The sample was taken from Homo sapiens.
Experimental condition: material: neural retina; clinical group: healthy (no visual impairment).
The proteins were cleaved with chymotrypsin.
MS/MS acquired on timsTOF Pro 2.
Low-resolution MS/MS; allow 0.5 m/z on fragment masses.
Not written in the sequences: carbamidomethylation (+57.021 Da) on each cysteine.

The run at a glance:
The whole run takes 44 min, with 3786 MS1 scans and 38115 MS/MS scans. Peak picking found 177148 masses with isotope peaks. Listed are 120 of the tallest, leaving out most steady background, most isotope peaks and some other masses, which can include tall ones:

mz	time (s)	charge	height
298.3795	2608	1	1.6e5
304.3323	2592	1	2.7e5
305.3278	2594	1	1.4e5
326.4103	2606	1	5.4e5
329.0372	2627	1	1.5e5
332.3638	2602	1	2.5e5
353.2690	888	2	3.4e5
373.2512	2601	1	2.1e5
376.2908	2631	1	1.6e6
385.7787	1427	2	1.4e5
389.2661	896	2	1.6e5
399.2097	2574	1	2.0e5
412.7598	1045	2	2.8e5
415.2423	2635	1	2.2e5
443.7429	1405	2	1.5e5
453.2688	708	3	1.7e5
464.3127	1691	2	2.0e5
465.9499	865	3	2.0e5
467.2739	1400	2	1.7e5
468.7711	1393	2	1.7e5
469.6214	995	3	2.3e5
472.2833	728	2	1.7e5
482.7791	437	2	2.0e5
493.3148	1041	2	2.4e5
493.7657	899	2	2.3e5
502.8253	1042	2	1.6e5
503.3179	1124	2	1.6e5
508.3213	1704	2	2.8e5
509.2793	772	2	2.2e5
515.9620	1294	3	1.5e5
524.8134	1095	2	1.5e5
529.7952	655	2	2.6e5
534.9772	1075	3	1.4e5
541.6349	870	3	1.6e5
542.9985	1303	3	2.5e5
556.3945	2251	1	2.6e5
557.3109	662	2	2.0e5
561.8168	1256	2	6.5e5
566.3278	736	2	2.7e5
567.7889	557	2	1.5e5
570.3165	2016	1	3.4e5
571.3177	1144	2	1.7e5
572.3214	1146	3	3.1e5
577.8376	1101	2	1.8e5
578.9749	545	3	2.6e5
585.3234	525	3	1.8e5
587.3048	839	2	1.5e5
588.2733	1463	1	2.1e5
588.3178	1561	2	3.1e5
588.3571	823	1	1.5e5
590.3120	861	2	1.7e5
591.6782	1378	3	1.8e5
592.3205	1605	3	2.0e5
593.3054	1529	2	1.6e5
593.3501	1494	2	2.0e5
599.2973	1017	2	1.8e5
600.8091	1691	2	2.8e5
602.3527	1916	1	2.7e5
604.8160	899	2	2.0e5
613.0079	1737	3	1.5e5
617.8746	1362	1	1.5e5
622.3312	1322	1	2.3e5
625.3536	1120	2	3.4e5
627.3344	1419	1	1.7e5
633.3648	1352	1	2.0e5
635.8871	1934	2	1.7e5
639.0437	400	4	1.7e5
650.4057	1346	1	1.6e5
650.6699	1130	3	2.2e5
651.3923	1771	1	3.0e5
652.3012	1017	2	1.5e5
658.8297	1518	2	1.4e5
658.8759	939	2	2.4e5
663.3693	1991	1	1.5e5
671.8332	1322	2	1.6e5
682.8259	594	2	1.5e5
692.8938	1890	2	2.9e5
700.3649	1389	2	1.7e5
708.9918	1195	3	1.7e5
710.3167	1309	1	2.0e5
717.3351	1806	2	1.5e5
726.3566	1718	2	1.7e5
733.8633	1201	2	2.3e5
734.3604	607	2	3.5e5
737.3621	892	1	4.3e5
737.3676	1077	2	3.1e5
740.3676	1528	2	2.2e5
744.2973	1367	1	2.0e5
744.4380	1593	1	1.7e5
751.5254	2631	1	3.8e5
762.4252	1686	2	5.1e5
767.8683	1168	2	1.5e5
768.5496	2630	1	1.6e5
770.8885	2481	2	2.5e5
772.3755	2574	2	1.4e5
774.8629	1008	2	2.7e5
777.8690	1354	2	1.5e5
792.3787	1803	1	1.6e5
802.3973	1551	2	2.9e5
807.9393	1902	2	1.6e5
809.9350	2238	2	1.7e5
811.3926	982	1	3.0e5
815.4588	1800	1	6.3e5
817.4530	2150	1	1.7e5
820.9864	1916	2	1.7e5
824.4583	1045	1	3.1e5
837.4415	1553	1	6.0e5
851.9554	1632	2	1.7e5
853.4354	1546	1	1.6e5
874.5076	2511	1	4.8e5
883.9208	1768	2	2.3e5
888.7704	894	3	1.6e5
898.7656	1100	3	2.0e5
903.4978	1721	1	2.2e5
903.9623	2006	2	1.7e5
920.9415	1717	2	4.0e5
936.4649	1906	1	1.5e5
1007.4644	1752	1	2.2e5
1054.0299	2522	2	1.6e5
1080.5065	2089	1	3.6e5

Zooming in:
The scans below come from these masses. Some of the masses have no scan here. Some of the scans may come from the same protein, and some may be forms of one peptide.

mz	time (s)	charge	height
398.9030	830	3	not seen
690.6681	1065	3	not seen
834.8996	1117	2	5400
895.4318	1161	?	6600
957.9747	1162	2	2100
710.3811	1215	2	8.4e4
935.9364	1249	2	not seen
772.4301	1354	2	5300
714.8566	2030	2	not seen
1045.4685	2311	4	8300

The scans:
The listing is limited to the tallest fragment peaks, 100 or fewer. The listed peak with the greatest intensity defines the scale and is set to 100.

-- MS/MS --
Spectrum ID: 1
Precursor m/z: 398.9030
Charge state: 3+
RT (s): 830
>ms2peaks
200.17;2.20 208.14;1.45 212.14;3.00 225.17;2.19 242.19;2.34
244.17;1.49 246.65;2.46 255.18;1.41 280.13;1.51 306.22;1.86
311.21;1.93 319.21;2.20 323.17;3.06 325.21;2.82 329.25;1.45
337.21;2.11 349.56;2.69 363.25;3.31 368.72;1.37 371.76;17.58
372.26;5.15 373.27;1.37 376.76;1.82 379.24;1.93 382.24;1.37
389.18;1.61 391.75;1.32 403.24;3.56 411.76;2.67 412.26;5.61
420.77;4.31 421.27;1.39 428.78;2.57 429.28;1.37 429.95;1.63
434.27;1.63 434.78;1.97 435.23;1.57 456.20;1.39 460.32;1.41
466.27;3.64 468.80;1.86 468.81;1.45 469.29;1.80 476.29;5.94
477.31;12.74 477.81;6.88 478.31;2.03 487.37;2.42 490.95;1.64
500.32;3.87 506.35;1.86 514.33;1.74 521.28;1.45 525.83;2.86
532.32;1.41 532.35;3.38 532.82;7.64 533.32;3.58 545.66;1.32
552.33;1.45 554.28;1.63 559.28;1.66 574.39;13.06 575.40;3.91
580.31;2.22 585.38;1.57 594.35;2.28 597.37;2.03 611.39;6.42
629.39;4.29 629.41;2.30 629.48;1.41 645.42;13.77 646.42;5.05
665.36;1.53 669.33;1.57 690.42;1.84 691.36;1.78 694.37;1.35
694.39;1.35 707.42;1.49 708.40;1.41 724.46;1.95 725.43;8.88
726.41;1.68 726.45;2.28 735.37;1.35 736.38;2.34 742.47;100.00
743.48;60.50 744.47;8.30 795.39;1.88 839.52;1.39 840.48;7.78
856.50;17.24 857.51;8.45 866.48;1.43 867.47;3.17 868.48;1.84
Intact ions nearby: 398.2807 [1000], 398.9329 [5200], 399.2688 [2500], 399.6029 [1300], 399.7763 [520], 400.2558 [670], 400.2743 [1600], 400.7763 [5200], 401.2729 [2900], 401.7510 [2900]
Match: LQPNPASRAKL - 99%
From: Endophilin-A1 (SH3GL2, Q99962) (or a close relative)
Interpreted peaks:
225.17,b2-17
323.17,y6(2+)
371.76,y7(2+)
428.78,y8(2+)
477.31,y9(2+)
487.37,y4
574.39,y5
575.40,y5+i
645.42,y6
646.42,y6+i
725.43,y7-17
726.41,y7-17+i
742.47,y7
743.48,y7+i
856.50,y8
857.51,y8+i

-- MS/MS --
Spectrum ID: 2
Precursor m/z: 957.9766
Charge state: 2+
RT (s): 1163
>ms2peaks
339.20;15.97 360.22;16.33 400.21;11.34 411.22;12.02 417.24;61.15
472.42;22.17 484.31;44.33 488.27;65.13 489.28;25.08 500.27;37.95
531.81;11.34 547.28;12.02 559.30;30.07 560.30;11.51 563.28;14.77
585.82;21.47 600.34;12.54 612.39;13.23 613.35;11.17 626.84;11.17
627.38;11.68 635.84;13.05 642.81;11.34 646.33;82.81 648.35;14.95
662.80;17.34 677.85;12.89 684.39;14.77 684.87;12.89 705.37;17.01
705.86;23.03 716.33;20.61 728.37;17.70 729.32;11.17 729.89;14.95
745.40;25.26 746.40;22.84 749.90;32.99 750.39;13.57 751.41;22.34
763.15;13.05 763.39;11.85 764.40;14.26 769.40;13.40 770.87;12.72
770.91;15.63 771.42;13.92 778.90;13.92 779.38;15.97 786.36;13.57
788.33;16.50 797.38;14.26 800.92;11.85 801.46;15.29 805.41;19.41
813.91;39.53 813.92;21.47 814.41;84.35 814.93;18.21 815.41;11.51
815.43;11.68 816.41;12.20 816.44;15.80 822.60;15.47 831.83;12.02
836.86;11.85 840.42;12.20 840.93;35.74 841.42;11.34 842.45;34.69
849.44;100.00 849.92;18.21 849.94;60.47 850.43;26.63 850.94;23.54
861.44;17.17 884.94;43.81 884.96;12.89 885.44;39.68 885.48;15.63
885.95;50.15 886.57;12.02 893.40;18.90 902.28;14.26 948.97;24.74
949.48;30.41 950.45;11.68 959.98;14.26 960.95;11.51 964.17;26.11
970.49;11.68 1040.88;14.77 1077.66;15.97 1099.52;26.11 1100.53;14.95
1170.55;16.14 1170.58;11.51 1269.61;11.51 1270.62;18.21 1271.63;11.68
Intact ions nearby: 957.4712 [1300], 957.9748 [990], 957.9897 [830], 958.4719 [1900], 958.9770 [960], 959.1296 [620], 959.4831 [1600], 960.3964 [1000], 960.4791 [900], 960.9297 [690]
Match: KQQVEGTAQEAVSAAGAAAQ - 99%
From: Adipogenesis regulatory factor (ADIRF, Q15847)
Interpreted peaks:
360.22,y4
400.21,y5-17
417.24,y5
484.31,b4
488.27,y6
489.28,y6+i
559.30,y7
560.30,y7+i
613.35,b5
646.33,y8
728.37,y9-17
745.40,y9
749.90,b15(2+)
771.42,b7
813.91,b17(2+)
816.44,y10
842.45,b8
849.44,b18(2+)
884.94,b19(2+)
948.97,parent-18(2+)
970.49,b9
1099.52,b10
1100.53,b10+i
1170.55,b11
1269.61,b12

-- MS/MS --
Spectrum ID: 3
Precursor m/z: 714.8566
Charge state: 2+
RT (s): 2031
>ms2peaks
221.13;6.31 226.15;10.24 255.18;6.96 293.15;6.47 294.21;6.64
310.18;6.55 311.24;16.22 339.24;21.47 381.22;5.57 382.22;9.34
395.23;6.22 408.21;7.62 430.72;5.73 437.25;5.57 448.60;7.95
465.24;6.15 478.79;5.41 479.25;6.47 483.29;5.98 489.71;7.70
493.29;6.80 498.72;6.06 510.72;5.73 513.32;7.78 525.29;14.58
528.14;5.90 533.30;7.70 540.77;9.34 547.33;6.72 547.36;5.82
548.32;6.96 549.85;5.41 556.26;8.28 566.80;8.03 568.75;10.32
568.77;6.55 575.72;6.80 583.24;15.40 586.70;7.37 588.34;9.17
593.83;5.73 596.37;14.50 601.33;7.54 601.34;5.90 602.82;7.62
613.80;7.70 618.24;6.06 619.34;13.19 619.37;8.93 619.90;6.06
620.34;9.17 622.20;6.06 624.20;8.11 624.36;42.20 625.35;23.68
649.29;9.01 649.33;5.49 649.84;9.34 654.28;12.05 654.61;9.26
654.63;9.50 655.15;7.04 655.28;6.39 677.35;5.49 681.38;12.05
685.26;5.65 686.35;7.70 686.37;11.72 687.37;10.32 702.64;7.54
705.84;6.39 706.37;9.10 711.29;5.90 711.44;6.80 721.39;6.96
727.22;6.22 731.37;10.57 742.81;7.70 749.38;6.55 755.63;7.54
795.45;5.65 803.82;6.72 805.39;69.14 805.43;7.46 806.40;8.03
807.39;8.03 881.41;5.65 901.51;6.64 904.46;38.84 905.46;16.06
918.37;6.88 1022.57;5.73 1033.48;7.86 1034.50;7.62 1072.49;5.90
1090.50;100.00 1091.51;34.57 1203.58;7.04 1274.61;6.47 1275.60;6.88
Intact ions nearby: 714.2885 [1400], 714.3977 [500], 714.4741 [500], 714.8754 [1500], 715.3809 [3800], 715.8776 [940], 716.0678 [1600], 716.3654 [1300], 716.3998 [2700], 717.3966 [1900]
Match: GPALGEVGEAMREL - 99%
From: Endophilin-A1 (SH3GL2, Q99962)
Interpreted peaks:
226.15,b3
311.24,a4
339.24,b4
525.29,b6
548.32,y4
596.37,a7
601.33,y5-18
619.34,y5
624.36,b7
649.29,b13(2+)
681.38,b8
686.37,y13(2+)
731.37,y6-17
805.39,y7
881.41,b10
904.46,y8
905.46,y8+i
1033.48,y9
1072.49,y10-18
1090.50,y10
1091.51,y10+i
1203.58,y11
1274.61,y12

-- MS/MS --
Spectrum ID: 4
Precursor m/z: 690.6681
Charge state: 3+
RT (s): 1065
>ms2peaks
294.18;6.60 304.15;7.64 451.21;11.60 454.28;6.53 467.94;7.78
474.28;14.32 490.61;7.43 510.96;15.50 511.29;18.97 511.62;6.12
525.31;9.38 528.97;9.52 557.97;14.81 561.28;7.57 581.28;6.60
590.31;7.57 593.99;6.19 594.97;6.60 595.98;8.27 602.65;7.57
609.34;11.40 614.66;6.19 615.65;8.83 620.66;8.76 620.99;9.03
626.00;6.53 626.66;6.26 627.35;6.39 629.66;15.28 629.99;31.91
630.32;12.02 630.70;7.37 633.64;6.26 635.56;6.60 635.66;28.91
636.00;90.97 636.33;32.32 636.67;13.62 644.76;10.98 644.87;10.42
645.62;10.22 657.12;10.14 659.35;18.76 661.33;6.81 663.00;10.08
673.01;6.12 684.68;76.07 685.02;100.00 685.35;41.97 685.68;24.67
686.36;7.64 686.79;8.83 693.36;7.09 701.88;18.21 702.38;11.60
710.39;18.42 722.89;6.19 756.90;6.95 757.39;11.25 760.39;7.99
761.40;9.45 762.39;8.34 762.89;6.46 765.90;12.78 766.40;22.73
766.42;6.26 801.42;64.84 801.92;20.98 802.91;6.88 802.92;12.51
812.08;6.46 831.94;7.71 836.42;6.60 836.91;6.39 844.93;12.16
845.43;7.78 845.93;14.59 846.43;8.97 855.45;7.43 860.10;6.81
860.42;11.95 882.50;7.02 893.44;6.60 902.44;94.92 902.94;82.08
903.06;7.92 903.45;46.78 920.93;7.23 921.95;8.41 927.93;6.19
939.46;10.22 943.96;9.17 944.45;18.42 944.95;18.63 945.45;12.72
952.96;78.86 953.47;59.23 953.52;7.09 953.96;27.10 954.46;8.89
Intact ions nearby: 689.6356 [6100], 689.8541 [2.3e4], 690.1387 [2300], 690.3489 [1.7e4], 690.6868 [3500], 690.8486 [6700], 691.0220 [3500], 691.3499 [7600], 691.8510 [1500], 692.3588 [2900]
Match: AKTTQETIDKTANQASDTF - 99%
From: Adipogenesis regulatory factor (ADIRF, Q15847)
Interpreted peaks:
451.21,y4-18
609.34,b11(2+)
636.00,b18(3+) or b12-18(2+)
644.76,b12(2+)
659.35,b6
685.02,parent-18(3+)
701.88,b13(2+)
760.39,b7
765.90,b14(2+)
801.42,b15(2+)
844.93,b16(2+)
855.45,b8-18
902.44,b17(2+)
952.96,b18(2+)

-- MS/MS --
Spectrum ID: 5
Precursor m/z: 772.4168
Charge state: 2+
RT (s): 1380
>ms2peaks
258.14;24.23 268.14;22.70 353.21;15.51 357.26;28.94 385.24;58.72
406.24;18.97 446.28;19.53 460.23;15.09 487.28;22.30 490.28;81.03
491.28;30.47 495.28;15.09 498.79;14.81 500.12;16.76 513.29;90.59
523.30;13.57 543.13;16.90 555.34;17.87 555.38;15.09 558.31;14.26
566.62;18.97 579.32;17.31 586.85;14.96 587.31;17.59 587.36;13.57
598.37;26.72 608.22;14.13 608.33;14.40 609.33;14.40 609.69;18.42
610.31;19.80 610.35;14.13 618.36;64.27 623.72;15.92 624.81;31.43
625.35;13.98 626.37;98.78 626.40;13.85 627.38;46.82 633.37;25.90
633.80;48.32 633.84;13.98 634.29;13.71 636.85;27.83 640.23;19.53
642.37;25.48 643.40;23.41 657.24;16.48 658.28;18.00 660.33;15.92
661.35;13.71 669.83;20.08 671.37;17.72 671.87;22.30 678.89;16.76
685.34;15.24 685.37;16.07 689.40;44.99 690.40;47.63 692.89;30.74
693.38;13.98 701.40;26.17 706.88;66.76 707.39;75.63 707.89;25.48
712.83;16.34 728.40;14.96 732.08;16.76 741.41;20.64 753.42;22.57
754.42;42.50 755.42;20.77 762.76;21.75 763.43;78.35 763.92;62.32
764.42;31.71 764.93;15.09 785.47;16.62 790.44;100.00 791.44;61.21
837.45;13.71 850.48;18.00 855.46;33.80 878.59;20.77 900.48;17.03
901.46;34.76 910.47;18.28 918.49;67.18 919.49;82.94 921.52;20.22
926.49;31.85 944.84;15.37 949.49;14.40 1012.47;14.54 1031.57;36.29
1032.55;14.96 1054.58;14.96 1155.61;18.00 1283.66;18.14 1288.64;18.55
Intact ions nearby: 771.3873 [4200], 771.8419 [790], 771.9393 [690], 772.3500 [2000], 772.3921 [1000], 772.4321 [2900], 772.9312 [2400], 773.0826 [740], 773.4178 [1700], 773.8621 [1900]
Match: AALEQIQTAKTQEL - 99%
From: GRIP1-associated protein 1 (GRIPAP1, Q4V328)
Interpreted peaks:
357.26,a4
385.24,b4
490.28,y4
491.28,y4+i
495.28,b5-18
513.29,b5
598.37,a6
608.33,b6-18
609.33,b6-17
618.36,y5
626.37,b6
671.37,y6-18
689.40,y6
701.40,y12(2+)
706.88,b13(2+)
754.42,b7
755.42,b7+i
763.43,parent-18(2+)
790.44,y7
791.44,y7+i
837.45,b8-18
855.46,b8
900.48,y8-18
918.49,y8
926.49,b9
1031.57,y9
1032.55,y9+i
1054.58,b10
1155.61,b11
1283.66,b12
1288.64,y11

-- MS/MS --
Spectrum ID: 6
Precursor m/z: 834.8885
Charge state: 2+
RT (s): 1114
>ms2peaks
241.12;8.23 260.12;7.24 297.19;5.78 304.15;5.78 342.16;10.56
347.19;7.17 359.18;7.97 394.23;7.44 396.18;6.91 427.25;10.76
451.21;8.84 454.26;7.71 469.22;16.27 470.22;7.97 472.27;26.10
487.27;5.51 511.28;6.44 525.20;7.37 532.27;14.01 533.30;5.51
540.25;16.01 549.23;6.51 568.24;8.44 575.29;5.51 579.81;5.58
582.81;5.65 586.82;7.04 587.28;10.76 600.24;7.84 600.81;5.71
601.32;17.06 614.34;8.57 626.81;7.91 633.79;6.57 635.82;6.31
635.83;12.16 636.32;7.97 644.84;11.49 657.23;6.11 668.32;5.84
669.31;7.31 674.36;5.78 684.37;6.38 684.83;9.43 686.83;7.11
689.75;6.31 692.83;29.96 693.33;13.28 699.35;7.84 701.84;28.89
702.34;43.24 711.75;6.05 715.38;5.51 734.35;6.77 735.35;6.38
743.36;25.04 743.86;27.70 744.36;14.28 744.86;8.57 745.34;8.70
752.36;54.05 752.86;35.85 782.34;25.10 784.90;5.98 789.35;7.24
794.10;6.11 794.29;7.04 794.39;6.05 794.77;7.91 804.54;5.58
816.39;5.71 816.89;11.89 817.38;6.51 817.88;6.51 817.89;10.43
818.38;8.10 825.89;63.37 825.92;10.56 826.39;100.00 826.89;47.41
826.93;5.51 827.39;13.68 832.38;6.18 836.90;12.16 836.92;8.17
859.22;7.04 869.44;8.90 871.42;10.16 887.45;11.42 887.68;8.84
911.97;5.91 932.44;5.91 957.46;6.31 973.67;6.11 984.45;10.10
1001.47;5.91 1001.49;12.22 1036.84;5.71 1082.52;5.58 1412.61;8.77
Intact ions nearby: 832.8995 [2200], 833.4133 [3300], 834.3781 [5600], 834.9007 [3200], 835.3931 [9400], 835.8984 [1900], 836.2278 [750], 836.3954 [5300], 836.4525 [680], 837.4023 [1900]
Against scan 4, this peptide measures about 401.22 Da lighter. Moved by the same mass, divided by the ion's charge: scan 4's b7 to 359.18 (b3 here), b17(2+) to 701.84 (b13(2+) here), b18(2+) to 752.36 (b14(2+) here).
Match: QETIDKTANQASDTF - 99%
From: Adipogenesis regulatory factor (ADIRF, Q15847)
Interpreted peaks:
241.12,b2-17
342.16,b3-17
359.18,b3
451.21,y4-18
454.26,b4-18
469.22,y4
472.27,b4
540.25,y5
587.28,b5
668.32,y6
701.84,b13(2+)
715.38,b6
752.36,b14(2+)
782.34,y7
816.39,b7
825.89,parent-18(2+)
869.44,b8-18
887.45,b8
984.45,b9-17
1001.49,b9
1082.52,y10

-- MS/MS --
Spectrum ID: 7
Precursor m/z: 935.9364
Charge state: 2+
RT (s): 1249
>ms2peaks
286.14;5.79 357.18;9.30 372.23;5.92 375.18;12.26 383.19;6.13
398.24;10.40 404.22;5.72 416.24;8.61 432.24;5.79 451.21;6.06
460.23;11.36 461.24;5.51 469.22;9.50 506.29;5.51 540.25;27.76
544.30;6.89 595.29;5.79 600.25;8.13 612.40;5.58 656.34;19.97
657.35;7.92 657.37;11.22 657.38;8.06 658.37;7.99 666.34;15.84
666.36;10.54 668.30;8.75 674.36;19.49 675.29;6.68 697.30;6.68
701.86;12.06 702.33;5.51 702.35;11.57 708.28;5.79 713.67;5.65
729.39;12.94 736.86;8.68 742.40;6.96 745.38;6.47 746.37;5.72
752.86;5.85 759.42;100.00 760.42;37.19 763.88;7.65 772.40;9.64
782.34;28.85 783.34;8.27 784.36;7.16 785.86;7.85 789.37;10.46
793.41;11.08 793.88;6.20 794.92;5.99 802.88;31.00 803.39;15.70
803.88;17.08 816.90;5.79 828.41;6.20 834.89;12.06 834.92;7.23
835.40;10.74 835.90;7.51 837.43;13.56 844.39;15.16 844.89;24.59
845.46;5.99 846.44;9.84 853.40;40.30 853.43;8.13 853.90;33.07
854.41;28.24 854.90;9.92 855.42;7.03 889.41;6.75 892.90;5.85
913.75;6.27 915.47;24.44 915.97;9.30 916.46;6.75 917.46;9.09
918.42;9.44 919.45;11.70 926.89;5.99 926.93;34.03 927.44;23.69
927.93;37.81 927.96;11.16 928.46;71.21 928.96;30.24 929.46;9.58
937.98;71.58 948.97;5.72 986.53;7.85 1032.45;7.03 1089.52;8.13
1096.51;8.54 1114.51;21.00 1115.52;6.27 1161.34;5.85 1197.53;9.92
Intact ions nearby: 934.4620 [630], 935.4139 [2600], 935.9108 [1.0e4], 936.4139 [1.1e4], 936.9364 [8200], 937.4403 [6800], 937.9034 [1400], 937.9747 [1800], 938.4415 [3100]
Compared with scan 6, this peptide measures about 202.10 Da heavier. The peaks in common include scan 6's y4, y5, y6 and y7. Moved by the same mass, divided by the ion's charge: that scan's b4 to 674.36 (b6 here), b5 to 789.37 (b7 here), b6 to 917.46 (b8 here), b8 to 1089.52 (b10 here), b13(2+) to 802.88 (b15(2+) here).
Match: TTQETIDKTANQASDTF - 99%
From: Adipogenesis regulatory factor (ADIRF, Q15847)
Interpreted peaks:
432.24,a4
451.21,y4-18
460.23,b4
469.22,y4
540.25,y5
544.30,b5-17
656.34,b6-18
668.30,y6
674.36,b6
675.29,b6+i
772.40,b7-17
782.34,y7
783.34,y7+i
789.37,b7
802.88,b15(2+)
834.89,y15(2+)
853.40,y8
917.46,b8
926.93,parent-18(2+)
1089.52,b10
1197.53,y11

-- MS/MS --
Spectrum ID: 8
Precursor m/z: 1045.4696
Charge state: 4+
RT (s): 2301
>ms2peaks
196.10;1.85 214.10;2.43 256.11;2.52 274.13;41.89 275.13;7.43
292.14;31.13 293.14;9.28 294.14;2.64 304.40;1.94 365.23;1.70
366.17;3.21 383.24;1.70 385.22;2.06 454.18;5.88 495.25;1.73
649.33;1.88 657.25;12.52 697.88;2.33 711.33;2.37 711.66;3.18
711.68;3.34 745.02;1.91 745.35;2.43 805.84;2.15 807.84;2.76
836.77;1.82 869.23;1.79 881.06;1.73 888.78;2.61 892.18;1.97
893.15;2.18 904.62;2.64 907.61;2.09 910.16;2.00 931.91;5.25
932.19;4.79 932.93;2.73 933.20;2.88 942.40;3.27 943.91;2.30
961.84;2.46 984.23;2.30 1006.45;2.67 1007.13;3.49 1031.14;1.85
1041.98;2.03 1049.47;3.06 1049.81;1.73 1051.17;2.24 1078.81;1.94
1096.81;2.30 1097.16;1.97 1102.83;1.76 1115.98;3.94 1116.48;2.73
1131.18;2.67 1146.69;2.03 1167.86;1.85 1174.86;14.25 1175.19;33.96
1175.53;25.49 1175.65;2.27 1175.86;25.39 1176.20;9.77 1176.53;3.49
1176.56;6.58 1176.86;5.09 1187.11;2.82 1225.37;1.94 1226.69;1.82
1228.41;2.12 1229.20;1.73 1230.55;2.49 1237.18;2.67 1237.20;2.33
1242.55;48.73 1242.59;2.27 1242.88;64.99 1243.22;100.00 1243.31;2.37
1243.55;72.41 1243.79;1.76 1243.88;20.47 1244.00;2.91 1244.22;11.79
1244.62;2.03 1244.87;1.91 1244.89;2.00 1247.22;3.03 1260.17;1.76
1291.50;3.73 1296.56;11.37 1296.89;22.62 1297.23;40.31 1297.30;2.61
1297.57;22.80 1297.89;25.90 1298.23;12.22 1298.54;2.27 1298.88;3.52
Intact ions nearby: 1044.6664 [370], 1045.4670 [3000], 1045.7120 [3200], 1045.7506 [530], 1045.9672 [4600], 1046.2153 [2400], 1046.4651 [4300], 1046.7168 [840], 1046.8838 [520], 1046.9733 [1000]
Match: unassigned

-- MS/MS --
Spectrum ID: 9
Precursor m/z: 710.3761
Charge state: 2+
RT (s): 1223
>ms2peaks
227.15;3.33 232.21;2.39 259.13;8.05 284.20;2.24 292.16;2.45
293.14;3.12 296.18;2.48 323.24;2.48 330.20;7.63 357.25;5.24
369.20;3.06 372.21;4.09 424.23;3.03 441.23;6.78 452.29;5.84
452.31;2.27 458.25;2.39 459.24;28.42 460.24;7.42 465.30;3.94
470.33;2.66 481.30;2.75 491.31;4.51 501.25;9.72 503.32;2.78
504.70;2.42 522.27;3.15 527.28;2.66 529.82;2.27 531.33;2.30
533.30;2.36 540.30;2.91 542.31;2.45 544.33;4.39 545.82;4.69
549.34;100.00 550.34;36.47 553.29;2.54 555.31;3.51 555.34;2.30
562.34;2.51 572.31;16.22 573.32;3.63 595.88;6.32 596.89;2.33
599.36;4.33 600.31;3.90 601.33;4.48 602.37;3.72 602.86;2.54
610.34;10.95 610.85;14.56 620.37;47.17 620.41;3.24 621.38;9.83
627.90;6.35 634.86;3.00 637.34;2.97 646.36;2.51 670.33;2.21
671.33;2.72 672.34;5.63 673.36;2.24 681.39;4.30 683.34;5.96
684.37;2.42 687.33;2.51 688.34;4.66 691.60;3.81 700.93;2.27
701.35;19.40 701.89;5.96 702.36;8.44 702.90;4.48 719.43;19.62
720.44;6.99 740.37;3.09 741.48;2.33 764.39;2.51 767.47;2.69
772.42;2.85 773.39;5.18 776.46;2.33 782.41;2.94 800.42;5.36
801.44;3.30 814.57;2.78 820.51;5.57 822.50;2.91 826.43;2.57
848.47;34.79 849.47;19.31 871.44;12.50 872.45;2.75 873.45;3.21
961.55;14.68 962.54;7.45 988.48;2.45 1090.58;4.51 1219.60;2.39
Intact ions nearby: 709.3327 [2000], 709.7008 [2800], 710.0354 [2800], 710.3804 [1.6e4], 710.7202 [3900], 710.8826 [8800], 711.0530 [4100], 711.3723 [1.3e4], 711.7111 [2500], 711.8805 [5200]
Match: SIEEIEVAPPKAH - 99%
From: Alcohol dehydrogenase class-3 (ADH5, P11766)
Interpreted peaks:
227.15,y2
330.20,b3
441.23,b4-18
452.29,y4
459.24,b4
460.24,b4+i
531.33,y5-18
544.33,a5
549.34,y5
550.34,y5+i
572.31,b5
573.32,b5+i
610.34,y11(2+)
620.37,y6
683.34,b6-18
684.37,b6-18+i
719.43,y7
720.44,y7+i
782.41,b7-18
800.42,b7
801.44,b7+i
848.47,y8
849.47,y8+i
871.44,b8
872.45,b8+i
961.55,y9
962.54,y9+i
1090.58,y10
1219.60,y11

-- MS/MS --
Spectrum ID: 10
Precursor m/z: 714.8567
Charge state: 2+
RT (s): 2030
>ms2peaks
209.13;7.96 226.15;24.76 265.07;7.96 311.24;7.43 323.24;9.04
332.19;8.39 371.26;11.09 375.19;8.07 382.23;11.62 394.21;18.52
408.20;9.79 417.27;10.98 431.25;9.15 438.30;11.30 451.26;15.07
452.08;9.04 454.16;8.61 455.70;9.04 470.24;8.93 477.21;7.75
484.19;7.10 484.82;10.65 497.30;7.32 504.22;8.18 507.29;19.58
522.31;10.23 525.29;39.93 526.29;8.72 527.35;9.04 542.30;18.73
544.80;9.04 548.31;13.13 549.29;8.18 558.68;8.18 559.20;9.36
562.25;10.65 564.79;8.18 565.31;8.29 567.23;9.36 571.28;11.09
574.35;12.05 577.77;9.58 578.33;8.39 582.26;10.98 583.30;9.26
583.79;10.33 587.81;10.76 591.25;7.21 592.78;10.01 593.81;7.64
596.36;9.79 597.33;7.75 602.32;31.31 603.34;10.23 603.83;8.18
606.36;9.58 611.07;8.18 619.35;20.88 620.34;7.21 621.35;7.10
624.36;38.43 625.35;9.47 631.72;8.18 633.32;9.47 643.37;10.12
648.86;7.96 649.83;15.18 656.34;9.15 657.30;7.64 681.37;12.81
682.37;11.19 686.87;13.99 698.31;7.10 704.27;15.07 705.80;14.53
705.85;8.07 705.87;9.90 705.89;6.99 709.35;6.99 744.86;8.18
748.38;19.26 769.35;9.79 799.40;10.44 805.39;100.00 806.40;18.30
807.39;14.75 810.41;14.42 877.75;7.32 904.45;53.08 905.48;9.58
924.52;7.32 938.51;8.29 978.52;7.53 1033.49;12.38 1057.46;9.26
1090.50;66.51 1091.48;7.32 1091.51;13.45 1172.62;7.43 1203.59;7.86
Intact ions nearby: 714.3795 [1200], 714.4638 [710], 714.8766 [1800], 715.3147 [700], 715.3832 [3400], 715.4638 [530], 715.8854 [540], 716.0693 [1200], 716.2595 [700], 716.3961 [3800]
The same precursor as scan 3 and at about the same time. Shared peaks include that scan's b8, y4, y5, y7, y8, y9, y10 and y11.
Match: GPALGEVGEAMREL - 99%
From: Endophilin-A1 (SH3GL2, Q99962)
Interpreted peaks:
209.13,b3-17
226.15,b3
311.24,a4
417.27,y3
497.30,a6
507.29,b6-18
525.29,b6
526.29,b6+i
548.31,y4
602.32,y11(2+) or y5-17
606.36,b7-18
619.35,y5
620.34,y5+i
624.36,b7
625.35,b7+i
681.37,b8
705.80,parent-18(2+)
748.38,y6
805.39,y7
806.40,y7+i
810.41,b9
904.45,y8
905.48,y8+i
1033.49,y9
1090.50,y10
1091.48,y10+i
1203.59,y11

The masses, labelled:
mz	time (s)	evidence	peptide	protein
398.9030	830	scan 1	LQPNPASRAKL	SH3GL2 (or a close relative)
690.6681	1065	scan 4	AKTTQETIDKTANQASDTF	ADIRF
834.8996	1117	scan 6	QETIDKTANQASDTF	ADIRF
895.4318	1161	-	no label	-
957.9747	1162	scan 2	KQQVEGTAQEAVSAAGAAAQ	ADIRF
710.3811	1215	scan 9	SIEEIEVAPPKAH	ADH5
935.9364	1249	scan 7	TTQETIDKTANQASDTF	ADIRF
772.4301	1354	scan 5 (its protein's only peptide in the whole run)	AALEQIQTAKTQEL	GRIPAP1 (rests on one peptide)
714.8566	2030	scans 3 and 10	GPALGEVGEAMREL	SH3GL2
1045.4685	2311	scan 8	no label	-

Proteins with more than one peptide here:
- Scans 1, 3 and 10: 2 peptides of Endophilin-A1 (SH3GL2, Q99962). These scans cover residues 58-68 and 111-124 of its 352 residues. 1 of the peptides could also come from a close relative.
- Scans 2, 4, 6 and 7: 4 peptides of Adipogenesis regulatory factor (ADIRF, Q15847). These scans cover residues 10-29 and 47-65 of its 76 residues.